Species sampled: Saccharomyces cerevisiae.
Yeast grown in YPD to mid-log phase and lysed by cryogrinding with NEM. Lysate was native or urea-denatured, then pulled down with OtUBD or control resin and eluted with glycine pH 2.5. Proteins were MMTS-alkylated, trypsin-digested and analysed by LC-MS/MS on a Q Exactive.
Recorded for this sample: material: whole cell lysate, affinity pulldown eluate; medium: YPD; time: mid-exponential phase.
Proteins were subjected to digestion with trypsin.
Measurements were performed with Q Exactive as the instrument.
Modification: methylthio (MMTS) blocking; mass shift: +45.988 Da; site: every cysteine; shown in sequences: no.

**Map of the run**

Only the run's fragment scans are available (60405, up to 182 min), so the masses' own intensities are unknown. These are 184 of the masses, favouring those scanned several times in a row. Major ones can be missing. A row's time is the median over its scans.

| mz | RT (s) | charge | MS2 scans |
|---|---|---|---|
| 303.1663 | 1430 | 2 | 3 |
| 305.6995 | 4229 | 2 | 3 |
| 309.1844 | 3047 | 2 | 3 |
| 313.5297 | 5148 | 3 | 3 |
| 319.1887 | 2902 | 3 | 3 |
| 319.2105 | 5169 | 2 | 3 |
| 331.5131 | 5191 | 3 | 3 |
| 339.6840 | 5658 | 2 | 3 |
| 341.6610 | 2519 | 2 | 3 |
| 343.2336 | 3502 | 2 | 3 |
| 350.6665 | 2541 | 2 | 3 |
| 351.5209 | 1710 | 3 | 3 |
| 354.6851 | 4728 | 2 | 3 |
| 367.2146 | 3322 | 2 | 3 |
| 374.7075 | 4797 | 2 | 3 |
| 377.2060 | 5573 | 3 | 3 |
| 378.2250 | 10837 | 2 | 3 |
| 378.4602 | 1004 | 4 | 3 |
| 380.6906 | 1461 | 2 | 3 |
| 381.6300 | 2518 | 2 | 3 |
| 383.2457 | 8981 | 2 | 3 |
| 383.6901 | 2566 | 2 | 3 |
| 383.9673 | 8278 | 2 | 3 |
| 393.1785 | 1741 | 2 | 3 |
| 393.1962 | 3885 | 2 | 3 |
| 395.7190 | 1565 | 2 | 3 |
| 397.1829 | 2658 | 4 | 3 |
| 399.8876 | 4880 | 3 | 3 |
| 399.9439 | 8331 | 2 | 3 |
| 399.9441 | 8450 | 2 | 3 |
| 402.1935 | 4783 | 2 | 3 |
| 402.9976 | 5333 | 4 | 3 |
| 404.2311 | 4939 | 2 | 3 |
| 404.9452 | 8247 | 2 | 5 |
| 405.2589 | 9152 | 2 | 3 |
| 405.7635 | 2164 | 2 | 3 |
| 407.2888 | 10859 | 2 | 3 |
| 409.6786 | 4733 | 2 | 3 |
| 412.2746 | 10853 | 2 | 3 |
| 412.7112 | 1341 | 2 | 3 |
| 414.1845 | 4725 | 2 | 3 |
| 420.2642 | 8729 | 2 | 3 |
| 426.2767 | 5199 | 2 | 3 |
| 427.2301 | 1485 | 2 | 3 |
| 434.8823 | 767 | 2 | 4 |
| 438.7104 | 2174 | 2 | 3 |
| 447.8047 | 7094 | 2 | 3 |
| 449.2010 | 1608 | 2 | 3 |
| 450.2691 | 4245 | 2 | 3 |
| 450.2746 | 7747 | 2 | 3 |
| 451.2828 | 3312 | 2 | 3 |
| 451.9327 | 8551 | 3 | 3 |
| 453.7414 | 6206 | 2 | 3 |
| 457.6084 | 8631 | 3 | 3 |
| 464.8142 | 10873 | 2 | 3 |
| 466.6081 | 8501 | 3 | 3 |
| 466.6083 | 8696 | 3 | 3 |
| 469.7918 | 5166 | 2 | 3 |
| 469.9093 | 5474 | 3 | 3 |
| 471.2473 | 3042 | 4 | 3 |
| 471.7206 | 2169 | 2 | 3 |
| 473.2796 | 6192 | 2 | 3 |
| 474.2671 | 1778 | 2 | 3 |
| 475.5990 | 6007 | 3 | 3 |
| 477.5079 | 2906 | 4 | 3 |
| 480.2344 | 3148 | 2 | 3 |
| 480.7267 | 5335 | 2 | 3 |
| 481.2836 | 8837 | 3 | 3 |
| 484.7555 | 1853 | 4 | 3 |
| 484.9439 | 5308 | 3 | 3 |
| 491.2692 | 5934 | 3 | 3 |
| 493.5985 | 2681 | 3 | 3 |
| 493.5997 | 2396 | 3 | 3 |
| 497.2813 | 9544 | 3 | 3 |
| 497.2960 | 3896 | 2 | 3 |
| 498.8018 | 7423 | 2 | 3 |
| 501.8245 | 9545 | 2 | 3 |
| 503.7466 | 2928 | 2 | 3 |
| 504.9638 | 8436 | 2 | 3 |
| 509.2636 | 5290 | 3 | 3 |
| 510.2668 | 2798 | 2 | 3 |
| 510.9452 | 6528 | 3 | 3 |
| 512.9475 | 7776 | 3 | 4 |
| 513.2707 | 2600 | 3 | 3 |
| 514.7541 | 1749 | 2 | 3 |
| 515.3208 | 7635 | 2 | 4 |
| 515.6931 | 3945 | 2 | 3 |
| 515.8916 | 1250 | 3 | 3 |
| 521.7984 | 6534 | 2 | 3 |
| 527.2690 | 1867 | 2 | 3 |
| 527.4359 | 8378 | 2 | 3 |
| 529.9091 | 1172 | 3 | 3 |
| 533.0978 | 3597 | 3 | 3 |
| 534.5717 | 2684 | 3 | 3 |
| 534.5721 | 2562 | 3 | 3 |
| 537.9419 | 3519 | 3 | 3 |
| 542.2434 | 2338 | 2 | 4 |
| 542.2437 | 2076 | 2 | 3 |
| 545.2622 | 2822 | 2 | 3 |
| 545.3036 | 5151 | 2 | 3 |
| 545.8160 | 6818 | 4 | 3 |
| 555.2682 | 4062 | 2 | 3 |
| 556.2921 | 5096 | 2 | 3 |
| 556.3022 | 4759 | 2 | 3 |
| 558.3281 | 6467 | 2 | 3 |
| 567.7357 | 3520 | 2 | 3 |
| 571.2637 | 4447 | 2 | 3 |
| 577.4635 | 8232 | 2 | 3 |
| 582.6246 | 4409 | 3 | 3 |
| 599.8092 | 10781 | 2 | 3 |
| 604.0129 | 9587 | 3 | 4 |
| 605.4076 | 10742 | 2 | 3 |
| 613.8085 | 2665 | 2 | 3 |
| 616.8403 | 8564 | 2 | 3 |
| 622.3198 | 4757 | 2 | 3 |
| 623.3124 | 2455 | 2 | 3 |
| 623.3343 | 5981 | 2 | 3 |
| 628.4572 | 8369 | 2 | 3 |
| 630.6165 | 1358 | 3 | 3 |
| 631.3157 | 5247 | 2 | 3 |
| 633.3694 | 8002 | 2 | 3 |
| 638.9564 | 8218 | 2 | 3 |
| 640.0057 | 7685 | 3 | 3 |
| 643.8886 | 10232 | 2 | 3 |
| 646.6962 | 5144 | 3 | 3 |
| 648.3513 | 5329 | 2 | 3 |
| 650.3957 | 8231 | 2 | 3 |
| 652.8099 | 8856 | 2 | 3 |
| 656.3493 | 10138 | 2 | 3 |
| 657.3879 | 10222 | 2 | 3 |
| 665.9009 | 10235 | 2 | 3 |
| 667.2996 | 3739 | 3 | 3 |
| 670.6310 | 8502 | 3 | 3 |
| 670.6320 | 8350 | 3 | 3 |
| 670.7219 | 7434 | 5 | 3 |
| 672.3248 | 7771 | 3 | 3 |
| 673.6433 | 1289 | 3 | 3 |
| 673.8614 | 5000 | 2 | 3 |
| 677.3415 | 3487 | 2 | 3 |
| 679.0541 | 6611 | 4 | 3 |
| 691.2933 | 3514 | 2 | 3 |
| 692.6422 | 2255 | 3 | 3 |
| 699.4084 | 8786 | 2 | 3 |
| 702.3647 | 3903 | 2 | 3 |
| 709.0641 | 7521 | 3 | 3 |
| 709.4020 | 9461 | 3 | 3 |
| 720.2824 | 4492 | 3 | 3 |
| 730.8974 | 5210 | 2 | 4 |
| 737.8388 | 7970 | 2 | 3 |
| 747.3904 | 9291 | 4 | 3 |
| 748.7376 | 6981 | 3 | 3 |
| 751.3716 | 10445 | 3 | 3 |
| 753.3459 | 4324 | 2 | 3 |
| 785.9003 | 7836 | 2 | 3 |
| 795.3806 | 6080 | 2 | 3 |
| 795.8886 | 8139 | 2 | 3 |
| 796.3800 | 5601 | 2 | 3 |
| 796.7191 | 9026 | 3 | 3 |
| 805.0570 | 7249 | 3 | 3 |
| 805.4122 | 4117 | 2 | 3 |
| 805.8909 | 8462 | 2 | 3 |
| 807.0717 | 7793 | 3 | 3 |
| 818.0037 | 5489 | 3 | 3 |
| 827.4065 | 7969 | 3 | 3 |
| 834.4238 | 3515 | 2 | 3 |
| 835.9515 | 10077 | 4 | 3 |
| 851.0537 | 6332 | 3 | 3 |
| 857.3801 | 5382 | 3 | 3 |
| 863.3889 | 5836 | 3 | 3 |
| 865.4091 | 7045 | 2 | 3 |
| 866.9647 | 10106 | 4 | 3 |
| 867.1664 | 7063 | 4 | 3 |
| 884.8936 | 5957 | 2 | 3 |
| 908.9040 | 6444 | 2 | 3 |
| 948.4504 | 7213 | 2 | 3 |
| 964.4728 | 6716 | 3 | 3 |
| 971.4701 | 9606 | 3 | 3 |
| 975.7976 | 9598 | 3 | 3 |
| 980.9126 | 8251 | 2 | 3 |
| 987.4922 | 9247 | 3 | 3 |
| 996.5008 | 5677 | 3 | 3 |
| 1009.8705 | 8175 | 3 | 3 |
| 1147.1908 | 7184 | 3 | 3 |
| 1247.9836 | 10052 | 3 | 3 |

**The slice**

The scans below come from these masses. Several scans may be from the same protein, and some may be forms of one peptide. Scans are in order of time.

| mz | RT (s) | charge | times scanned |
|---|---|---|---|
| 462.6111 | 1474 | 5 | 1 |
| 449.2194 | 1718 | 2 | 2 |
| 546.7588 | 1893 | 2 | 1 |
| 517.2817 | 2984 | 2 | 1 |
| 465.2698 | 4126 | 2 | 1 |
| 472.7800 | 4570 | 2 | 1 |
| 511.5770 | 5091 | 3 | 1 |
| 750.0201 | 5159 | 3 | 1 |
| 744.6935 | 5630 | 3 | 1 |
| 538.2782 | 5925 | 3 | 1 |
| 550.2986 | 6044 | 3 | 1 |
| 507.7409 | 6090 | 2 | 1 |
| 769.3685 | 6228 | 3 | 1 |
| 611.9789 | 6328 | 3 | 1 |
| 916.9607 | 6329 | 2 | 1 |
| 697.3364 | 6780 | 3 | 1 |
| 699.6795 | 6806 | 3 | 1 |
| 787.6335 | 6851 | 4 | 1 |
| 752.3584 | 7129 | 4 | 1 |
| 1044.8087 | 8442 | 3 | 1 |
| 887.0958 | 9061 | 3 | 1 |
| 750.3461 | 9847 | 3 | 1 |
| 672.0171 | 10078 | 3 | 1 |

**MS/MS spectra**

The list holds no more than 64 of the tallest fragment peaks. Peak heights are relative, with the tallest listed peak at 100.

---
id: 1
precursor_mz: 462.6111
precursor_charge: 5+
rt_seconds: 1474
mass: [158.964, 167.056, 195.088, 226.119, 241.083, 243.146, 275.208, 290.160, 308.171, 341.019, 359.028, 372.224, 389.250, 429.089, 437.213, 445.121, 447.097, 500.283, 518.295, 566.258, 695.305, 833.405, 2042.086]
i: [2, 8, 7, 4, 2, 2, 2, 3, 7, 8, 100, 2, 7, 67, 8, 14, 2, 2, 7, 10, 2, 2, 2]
Explained peaks: 195.088: b2 | 275.208: y2 | 290.160: b3-H2O | 308.171: b3 | 372.224: y3-NH3 | 389.250: y3 | 437.213: b4 | 500.283: y4-H2O | 518.295: y4 | 566.258: b5 | 695.305: b6 | 833.405: y7
Candidate sequences:
1. HGLEEEKEEHEENNSENKK | 99%

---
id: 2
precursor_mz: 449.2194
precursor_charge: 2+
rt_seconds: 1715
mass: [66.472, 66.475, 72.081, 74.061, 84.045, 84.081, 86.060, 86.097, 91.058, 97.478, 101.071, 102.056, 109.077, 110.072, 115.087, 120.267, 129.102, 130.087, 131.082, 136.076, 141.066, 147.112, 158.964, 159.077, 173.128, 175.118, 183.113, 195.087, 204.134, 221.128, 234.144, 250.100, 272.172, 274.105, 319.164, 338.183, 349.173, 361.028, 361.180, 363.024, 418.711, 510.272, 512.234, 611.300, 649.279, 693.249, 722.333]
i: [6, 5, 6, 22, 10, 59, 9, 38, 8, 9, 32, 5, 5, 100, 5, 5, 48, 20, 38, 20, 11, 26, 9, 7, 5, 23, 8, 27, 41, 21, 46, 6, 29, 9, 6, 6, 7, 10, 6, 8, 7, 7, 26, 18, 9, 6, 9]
Explained peaks: 72.081: Imm-V | 74.061: Imm-T | 84.045: Imm-Q-NH3 | 84.081: Imm-K-NH3 | 101.071: Imm-Q | 129.102: y1-H2O | 130.087: y1-NH3 | 131.082: a2 | 136.076: Imm-Y | 141.066: b2-H2O | 147.112: y1 | 159.077: b2 | 234.144: y2 | 349.173: y3 | 361.180: y6-H2O++ | 512.234: y4 | 611.300: y5 | 722.333: y6-NH3
Candidate sequences:
1. GTQVYDSK | 99%

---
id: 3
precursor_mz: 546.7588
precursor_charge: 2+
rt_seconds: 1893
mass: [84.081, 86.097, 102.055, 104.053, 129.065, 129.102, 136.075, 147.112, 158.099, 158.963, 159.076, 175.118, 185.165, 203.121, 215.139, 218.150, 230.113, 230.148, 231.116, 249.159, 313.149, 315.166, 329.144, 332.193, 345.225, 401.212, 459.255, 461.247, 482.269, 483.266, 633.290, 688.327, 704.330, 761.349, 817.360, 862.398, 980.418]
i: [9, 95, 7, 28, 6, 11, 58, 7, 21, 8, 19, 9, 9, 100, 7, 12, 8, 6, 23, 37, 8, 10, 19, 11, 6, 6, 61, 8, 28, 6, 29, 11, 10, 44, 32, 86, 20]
Explained peaks: 104.053: Imm-M | 175.118: y1 | 203.121: a2 | 230.113: int TGA | 231.116: b2 | 461.247: y4 | 633.290: y6 | 704.330: y7 | 761.349: y8 | 862.398: y9
Candidate sequences:
1. MVTGAGDNTAR | 99%

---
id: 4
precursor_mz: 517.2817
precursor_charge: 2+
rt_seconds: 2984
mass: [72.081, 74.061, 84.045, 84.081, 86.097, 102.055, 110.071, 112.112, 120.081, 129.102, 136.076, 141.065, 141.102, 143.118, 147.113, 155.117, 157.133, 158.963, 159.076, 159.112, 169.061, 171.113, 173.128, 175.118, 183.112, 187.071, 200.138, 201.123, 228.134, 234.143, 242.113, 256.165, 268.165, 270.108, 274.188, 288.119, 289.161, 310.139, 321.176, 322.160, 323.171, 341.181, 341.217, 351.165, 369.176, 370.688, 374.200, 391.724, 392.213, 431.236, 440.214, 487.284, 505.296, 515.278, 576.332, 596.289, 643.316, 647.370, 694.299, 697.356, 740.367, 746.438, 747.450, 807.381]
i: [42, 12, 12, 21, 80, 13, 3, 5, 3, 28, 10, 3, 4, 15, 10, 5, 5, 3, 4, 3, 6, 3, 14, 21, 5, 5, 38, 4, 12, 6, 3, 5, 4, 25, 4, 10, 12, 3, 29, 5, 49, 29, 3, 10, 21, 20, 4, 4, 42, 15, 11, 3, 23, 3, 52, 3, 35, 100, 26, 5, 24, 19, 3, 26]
Explained peaks: 72.081: Imm-V | 74.061: Imm-T | 84.045: Imm-E-H2O | 84.081: Imm-K-NH3 | 86.097: Imm-L/I | 102.055: a1 | 129.102: y1-H2O | 143.118: int VA-CO | 147.113: y1 | 159.076: a2 | 169.061: b2-H2O | 171.113: int VA | 173.128: int TV-CO | 183.112: int TV-H2O | 187.071: b2 | 201.123: int TV | 234.143: y2 | 256.165: int AAI | 270.108: b3-H2O | 288.119: b3 | 321.176: y3 | 369.176: b4-H2O | 374.200: y4-H2O | 392.213: y4 | 440.214: b5-H2O | 487.284: y5-H2O | 505.296: y5 | 576.332: y6 | 647.370: y7 | 746.438: y8
Candidate sequences:
1. EGTVAAIASSK | 99%

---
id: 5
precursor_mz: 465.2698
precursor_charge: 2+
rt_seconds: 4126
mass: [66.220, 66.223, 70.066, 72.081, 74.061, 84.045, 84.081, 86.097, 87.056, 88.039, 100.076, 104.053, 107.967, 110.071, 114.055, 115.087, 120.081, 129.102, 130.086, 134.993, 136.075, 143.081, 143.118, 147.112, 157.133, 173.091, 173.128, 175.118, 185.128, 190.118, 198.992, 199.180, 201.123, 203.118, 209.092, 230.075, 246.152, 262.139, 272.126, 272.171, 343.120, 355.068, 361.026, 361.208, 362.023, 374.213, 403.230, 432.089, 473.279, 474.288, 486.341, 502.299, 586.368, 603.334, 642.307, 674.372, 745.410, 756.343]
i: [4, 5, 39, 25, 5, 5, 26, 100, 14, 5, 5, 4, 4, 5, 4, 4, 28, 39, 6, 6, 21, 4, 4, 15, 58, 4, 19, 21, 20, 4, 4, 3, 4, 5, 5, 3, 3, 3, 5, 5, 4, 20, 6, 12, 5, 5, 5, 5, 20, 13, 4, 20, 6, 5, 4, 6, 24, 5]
Explained peaks: 72.081: Imm-V | 84.045: Imm-E-H2O | 84.081: Imm-K-NH3 | 86.097: Imm-L/I | 88.039: Imm-D | 115.087: int AA-CO | 129.102: y1-H2O | 130.086: y1-NH3 | 143.081: int AA | 147.112: y1 | 157.133: a2 | 185.128: b2 | 262.139: y2 | 272.126: int AAE | 361.208: y3 | 474.288: y4 | 603.334: y5 | 674.372: y6 | 745.410: y7
Candidate sequences:
1. ALAAEIVDK | 99%

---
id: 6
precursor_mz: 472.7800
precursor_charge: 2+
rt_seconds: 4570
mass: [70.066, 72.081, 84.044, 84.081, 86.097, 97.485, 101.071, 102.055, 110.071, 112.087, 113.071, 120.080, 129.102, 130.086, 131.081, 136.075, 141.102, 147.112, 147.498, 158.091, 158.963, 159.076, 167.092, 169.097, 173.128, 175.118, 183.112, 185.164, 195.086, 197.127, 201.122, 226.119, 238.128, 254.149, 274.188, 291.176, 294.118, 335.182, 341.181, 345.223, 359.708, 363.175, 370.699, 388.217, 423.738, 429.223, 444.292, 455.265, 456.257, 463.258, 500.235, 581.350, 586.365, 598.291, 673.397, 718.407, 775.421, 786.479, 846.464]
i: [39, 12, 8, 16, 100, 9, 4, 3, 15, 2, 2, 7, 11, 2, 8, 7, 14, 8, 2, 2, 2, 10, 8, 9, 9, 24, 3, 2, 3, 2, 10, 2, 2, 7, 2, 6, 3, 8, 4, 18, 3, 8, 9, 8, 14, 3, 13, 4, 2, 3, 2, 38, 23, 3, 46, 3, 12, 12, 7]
Explained peaks: 72.081: Imm-V | 84.044: Imm-Q-NH3 | 86.097: Imm-L/I | 101.071: Imm-Q | 112.087: Imm-R-NH3 | 131.081: a2 | 158.091: y1-NH3 | 159.076: b2 | 173.128: int SL-CO | 175.118: y1 | 183.112: int SL-H2O | 201.122: int SL | 254.149: b3-H2O | 274.188: y2 | 341.181: b4-H2O | 345.223: y3 | 456.257: y4-NH3 | 586.365: y5 | 673.397: y6 | 786.479: y7
Candidate sequences:
1. ASLSLQAVR | 99%

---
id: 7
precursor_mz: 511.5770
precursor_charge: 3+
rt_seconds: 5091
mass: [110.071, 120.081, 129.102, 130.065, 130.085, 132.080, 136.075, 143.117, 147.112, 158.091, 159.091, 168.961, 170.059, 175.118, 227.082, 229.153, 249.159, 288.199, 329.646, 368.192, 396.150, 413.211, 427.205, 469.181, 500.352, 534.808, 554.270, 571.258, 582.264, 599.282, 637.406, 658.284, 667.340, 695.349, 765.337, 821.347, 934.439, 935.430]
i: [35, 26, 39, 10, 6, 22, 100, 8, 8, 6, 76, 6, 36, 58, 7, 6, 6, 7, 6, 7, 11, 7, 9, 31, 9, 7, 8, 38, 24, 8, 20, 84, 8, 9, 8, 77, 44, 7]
Explained peaks: 110.071: Imm-H | 136.075: Imm-Y | 158.091: y1-NH3 | 159.091: Imm-W | 175.118: y1 | 329.646: y6++ | 427.205: y3 | 469.181: b5-NH3 | 571.258: y5 | 582.264: b6-NH3 | 658.284: y6 | 695.349: b7-NH3 | 821.347: y7 | 934.439: y8
Candidate sequences:
1. WGGQGLLYSGSHDR | 90%

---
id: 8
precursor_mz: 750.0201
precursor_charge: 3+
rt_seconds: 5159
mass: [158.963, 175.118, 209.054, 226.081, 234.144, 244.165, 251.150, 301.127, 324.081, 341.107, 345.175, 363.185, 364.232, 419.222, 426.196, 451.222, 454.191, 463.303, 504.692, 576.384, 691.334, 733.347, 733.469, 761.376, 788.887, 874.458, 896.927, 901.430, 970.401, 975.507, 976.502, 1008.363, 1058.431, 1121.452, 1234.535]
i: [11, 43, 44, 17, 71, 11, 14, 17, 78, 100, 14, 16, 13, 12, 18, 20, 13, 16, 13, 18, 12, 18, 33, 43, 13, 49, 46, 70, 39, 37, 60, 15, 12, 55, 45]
Explained peaks: 419.222: y4 | 451.222: y9++ | 504.692: b8++ | 733.347: y7 | 901.430: y9 | 1008.363: b8 | 1121.452: b9 | 1234.535: b10
Candidate sequences:
1. M(ox)SYNTHEEIIIPAADQASNK | 90%

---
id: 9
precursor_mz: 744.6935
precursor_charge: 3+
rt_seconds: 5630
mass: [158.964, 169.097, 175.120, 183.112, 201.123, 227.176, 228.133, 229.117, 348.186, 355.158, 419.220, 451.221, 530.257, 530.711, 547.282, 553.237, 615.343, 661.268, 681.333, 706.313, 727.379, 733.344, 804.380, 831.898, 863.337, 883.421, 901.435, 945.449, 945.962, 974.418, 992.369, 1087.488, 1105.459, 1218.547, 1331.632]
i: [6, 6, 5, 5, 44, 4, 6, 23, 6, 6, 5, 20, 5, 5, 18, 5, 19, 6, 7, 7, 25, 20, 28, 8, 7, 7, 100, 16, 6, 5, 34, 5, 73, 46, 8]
Compared with scan 8, this peptide measures about 15.98 Da lighter. The peaks in common include scan 8's y4, y7, y9 and y9++. Moved by the same mass: that scan's b8 to 992.369, b9 to 1105.459, b10 to 1218.547.
Explained peaks: 169.097: int PA | 227.176: int II | 348.186: y3 | 355.158: int PAAD | 419.220: y4 | 451.221: y9++ | 530.257: y5-NH3 | 547.282: y5 | 553.237: b9++ | 733.344: y7 | 804.380: y8 | 863.337: b7 | 883.421: y9-H2O | 901.435: y9 | 992.369: b8 | 1105.459: b9 | 1218.547: b10 | 1331.632: b11
Candidate sequences:
1. MSYNTHEEIIIPAADQASNK | 99%

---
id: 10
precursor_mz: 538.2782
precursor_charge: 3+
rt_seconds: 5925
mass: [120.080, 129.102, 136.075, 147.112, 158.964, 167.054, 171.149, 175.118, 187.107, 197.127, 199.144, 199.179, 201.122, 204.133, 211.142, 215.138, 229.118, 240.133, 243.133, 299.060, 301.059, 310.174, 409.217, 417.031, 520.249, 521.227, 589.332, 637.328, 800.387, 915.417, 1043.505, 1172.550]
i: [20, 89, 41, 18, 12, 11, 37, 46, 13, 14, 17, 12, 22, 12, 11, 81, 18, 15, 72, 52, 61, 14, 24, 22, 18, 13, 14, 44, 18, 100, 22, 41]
Explained peaks: 120.080: Imm-F | 136.075: Imm-Y | 171.149: int VV-CO | 175.118: y1 | 199.144: int VV | 201.122: int EV-CO | 215.138: a2 | 229.118: int EV | 243.133: b2 | 409.217: y3 | 520.249: y4-H2O | 521.227: y4-NH3 | 637.328: y5 | 800.387: y6 | 915.417: y7 | 1043.505: y8 | 1172.550: y9
Candidate sequences:
1. IEVVEKDYVESFR | 99%

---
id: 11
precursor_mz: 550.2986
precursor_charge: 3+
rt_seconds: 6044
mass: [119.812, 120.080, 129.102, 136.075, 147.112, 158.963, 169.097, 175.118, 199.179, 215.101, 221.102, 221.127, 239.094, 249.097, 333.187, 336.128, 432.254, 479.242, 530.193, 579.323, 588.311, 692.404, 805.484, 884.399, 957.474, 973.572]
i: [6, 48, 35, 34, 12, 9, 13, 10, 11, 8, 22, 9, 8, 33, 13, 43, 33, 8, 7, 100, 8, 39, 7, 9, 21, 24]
Explained peaks: 120.080: Imm-F | 169.097: int PA | 175.118: y1 | 221.102: a2 | 249.097: b2 | 333.187: y3 | 336.128: b3 | 432.254: y4 | 479.242: b9++ | 530.193: b5-H2O | 579.323: y5 | 692.404: y6 | 805.484: y7 | 957.474: b9 | 973.572: y9
Candidate sequences:
1. (pyro)-QHSPDKPALIFVASR | 99%

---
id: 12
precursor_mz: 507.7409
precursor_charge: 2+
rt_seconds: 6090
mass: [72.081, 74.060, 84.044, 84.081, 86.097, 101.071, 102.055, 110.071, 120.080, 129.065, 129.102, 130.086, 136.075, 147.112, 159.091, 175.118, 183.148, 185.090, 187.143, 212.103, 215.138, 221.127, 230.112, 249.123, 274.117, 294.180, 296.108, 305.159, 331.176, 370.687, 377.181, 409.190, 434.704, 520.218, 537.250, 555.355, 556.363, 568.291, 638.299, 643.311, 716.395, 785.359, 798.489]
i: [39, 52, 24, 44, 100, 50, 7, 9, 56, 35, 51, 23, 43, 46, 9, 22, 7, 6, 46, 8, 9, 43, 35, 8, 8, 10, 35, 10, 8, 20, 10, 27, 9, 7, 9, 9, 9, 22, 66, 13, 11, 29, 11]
Explained peaks: 74.060: Imm-T | 84.044: Imm-Q-NH3 | 84.081: Imm-K-NH3 | 86.097: Imm-L/I | 101.071: a2 | 120.080: Imm-F | 129.065: b2 | 129.102: y1-H2O | 130.086: y1-NH3 | 147.112: y1 | 212.103: b3-H2O | 221.127: int TF-CO | 230.112: b3 | 249.123: int TF | 296.108: y2 | 377.181: b4 | 409.190: y3 | 434.704: y7-H2O++ | 520.218: y4-NH3 | 537.250: y4 | 638.299: y5 | 785.359: y6
Candidate sequences:
1. GATFTQICK | 99%

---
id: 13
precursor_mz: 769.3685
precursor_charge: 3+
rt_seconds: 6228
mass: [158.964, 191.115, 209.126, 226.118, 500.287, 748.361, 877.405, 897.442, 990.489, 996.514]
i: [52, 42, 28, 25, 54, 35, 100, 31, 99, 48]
Explained peaks: 226.118: int PQ | 500.287: y4 | 748.361: y6 | 877.405: y7 | 990.489: y8
Candidate sequences:
1. IKDYTFSEQGFIEM(ox)TPQQK | 60%

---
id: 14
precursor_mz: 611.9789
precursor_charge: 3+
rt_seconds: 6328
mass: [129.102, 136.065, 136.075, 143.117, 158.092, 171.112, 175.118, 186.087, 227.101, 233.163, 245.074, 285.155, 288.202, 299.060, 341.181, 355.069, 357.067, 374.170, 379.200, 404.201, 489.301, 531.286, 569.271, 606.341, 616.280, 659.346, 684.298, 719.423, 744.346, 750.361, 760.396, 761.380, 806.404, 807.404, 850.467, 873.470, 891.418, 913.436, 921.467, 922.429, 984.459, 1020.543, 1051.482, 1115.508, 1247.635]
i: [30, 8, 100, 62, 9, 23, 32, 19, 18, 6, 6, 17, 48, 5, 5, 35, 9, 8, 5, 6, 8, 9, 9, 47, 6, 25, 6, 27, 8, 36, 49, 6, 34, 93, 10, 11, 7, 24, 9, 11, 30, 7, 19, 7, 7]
Explained peaks: 158.092: a2 | 175.118: y1 | 186.087: b2 | 285.155: b3 | 288.202: y2 | 374.170: int PEF | 531.286: y4 | 569.271: b6-H2O | 659.346: y5 | 760.396: y6 | 873.470: y7 | 1020.543: y8
Candidate sequences:
1. NAVNSTPEFLTQQDIR with an M+1 precursor | 99%

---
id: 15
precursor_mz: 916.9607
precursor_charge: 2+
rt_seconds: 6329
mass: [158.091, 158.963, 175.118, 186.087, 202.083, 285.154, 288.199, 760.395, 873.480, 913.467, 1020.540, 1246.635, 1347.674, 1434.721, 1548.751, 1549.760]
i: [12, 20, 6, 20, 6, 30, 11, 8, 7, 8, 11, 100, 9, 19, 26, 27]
Explained peaks: 158.091: a2 | 175.118: y1 | 186.087: b2 | 202.083: int NS | 285.154: b3 | 288.199: y2 | 760.395: y6 | 873.480: y7 | 1020.540: y8 | 1246.635: y10 | 1347.674: y11 | 1434.721: y12 | 1548.751: y13 | 1549.760: y13 M+1
Candidate sequences:
1. NAVNSTPEFLTQQDIR | 99%

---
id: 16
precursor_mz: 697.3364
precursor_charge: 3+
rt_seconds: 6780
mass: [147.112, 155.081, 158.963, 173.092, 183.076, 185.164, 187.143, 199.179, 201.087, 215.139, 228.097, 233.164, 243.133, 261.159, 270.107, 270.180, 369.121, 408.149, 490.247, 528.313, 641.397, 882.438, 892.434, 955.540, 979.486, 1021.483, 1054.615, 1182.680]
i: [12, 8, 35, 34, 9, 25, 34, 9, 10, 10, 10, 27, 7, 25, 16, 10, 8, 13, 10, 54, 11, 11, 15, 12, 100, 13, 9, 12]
Explained peaks: 147.112: y1 | 173.092: a2 | 183.076: b2-H2O | 201.087: b2 | 270.107: b3-H2O | 490.247: y8++ | 882.438: y7 | 979.486: y8
Candidate sequences:
1. EASSSVQM(ox)FKPPEFSQFK | 60%

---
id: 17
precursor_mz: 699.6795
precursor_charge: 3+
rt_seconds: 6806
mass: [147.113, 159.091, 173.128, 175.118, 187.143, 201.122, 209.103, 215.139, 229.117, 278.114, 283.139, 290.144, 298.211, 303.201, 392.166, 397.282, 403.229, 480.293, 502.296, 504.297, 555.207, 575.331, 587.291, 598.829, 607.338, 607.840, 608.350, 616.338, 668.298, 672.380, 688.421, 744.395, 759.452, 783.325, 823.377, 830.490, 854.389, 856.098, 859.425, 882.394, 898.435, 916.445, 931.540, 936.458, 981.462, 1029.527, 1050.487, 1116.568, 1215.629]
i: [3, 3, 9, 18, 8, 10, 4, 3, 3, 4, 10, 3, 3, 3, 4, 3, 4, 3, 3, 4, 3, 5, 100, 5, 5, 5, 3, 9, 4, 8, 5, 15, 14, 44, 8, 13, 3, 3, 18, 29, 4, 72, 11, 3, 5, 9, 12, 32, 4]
Explained peaks: 173.128: int SI-CO | 175.118: y1 | 201.122: int SI | 209.103: b2 | 229.117: int ID | 278.114: b6++ | 290.144: y2 | 392.166: b8++ | 403.229: y3 | 502.296: y4 | 616.338: y5 | 668.298: b7 | 744.395: y6 | 783.325: b8 | 859.425: y7 | 882.394: b9 | 898.435: y8-H2O | 916.445: y8 | 936.458: y18-NH3++ | 981.462: b10 | 1029.527: y9 | 1050.487: b11-H2O | 1116.568: y10 | 1215.629: y11
Candidate sequences:
1. AHN(deam)GSSIDVVSIGDQNVLDR | 90%

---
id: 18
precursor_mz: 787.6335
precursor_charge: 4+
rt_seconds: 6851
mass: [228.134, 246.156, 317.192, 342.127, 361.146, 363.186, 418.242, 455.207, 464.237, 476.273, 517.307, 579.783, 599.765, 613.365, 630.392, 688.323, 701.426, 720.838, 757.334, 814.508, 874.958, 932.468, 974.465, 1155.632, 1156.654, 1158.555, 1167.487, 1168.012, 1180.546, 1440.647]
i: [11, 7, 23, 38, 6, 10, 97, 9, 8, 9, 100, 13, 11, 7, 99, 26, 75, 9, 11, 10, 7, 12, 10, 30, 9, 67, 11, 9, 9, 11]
Explained peaks: 246.156: y2 | 317.192: y3 | 342.127: int PDE | 418.242: y4 | 517.307: y5 | 599.765: b11++ | 613.365: y6-NH3 | 630.392: y6 | 701.426: y7 | 720.838: b13++ | 814.508: y8 | 1155.632: y11 | 1167.487: b21++ | 1180.546: b11-H2O | 1440.647: b13
Candidate sequences:
1. KTHNESIGEDSIEYQSSSPDELALVTAAR | 90%

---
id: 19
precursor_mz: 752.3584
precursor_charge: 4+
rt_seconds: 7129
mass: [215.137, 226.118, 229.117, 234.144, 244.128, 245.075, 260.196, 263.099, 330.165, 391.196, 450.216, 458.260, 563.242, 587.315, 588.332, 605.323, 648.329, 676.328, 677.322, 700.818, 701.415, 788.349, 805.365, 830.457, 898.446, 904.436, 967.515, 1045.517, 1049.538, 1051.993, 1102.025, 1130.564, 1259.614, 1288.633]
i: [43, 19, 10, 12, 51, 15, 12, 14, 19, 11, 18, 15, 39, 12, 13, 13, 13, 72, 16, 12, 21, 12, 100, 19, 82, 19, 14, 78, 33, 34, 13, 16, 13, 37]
Explained peaks: 226.118: b2-H2O | 229.117: int EV | 244.128: b2 | 245.075: int ED | 260.196: y2 | 263.099: int DF | 391.196: b3 | 563.242: b5 | 588.332: y5 | 648.329: a6 | 676.328: b6 | 701.415: y6 | 788.349: b7-NH3 | 805.365: b7 | 830.457: y7 | 904.436: b8 | 967.515: y8 | 1051.993: y17++ | 1259.614: y10
Candidate sequences:
1. KDFDGIEVEDEENVKEYHEIEQAIK | 98%

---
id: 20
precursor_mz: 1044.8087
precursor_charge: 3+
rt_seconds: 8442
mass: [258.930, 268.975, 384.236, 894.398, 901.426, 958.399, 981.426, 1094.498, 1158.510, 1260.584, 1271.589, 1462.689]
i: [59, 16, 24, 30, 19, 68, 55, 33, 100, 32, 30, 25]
Explained peaks: 384.236: b3 | 894.398: y9-CH4SO | 958.399: y9 | 981.426: y10-CH4SO | 1158.510: y11 | 1260.584: b11 | 1271.589: y12
Candidate sequences:
1. INRPAFSDETESNWDVILSGGSNDSM(ox)FK | 60%

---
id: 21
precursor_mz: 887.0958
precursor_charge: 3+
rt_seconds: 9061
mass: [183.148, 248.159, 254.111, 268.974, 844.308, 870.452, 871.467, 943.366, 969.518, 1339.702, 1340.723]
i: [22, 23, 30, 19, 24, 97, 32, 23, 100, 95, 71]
Explained peaks: 248.159: y2 | 844.308: b8 | 870.452: y8 | 943.366: b9 | 969.518: y9 | 1339.702: y13
Candidate sequences:
1. DGNNDAQEVYTLPSSVVSSTAYLTK | 90%

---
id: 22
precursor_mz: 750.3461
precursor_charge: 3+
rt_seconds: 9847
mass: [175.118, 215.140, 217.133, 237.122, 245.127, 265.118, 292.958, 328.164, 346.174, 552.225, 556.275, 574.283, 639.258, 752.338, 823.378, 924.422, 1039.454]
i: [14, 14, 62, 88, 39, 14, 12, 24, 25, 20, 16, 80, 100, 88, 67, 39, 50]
Explained peaks: 175.118: y1 | 215.140: int TL | 217.133: int PF-CO | 237.122: a2 | 245.127: int PF | 265.118: b2 | 328.164: int PFT-H2O | 346.174: int PFT | 552.225: y4 | 574.283: int PFTLD | 639.258: y5 | 752.338: y6 | 823.378: y7 | 924.422: y8 | 1039.454: y9
Candidate sequences:
1. TYPFTLDPFQDTAISCIDR | 90%

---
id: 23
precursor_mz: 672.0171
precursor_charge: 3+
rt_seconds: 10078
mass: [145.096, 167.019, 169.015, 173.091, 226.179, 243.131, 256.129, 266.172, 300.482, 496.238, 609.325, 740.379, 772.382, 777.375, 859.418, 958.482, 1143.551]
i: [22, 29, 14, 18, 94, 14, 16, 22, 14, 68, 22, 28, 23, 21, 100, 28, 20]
Explained peaks: 145.096: a2 | 173.091: b2 | 243.131: int LE | 256.129: b3-H2O | 496.238: y4 | 609.325: y5 | 740.379: b7-H2O | 772.382: y6 | 859.418: y7 | 958.482: y8 | 1143.551: y10
Candidate sequences:
1. TATILEELGQVSYIFSDK | 90%

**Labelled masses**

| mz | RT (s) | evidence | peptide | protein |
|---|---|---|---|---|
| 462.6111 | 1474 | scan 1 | HGLEEEKEEHEENNSENKK | MTR4 |
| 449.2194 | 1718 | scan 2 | GTQVYDSK | SLH1 |
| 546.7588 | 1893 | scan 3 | MVTGAGDNTAR | RSA4 |
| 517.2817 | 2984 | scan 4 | EGTVAAIASSK | SEC12 |
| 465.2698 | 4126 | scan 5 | ALAAEIVDK | SLH1 |
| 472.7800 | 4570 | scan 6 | ASLSLQAVR | DNF3 |
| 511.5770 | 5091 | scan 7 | WGGQGLLYSGSHDR | RSA4 |
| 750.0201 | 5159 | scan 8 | M(ox)SYNTHEEIIIPAADQASNK | SLH1 |
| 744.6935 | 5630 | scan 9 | MSYNTHEEIIIPAADQASNK | SLH1 |
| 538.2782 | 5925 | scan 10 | IEVVEKDYVESFR | MTR4 |
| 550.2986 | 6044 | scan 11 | (pyro)-QHSPDKPALIFVASR | SLH1 |
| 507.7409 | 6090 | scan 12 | GATFTQICK | MTR4 |
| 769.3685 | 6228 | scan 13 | IKDYTFSEQGFIEM(ox)TPQQK (uncertain) | SLH1, if the peptide is right |
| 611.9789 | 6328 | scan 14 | NAVNSTPEFLTQQDIR with an M+1 precursor | SLH1 |
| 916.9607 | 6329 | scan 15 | NAVNSTPEFLTQQDIR | SLH1 |
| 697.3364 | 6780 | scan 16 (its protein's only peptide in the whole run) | EASSSVQM(ox)FKPPEFSQFK (uncertain) | TIM18, if the peptide is right (rests on one peptide) |
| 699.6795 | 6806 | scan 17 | AHN(deam)GSSIDVVSIGDQNVLDR | DNF3 |
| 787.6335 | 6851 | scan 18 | KTHNESIGEDSIEYQSSSPDELALVTAAR | DNF3 |
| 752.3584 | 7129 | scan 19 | KDFDGIEVEDEENVKEYHEIEQAIK | MTR4 |
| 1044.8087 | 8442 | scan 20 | INRPAFSDETESNWDVILSGGSNDSM(ox)FK (uncertain) | ARO9, if the peptide is right |
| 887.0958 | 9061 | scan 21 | DGNNDAQEVYTLPSSVVSSTAYLTK | DNF3 |
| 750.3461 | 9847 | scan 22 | TYPFTLDPFQDTAISCIDR | MTR4 |
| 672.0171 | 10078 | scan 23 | TATILEELGQVSYIFSDK | DNF3 |

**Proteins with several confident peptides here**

- Scans 1, 10, 12, 19 and 22: 5 peptides of ATP-dependent RNA helicase DOB1 (MTR4, P47047). These scans cover residues 43-61, 145-163, 630-654, 982-994 and 1007-1015 of its 1073 residues.
- Scans 2, 5, 8, 9, 11, 14 and 15: 5 peptides of RQC trigger complex helicase SLH1 (SLH1, P53327). These scans cover residues 173-188, 243-262, 357-365, 643-650 and 1365-1379 of its 1967 residues. Scan 13 may belong here too.
- Scans 3 and 7: 2 peptides of Ribosome assembly protein 4 (RSA4, P25382). These scans cover residues 159-169 and 286-299 of its 515 residues.
- Scans 6, 17, 18, 21 and 23: 5 peptides of Probable phospholipid-transporting ATPase DNF3 (DNF3, Q12674). These scans cover residues 230-254, 550-567, 617-636, 745-773 and 907-915 of its 1656 residues.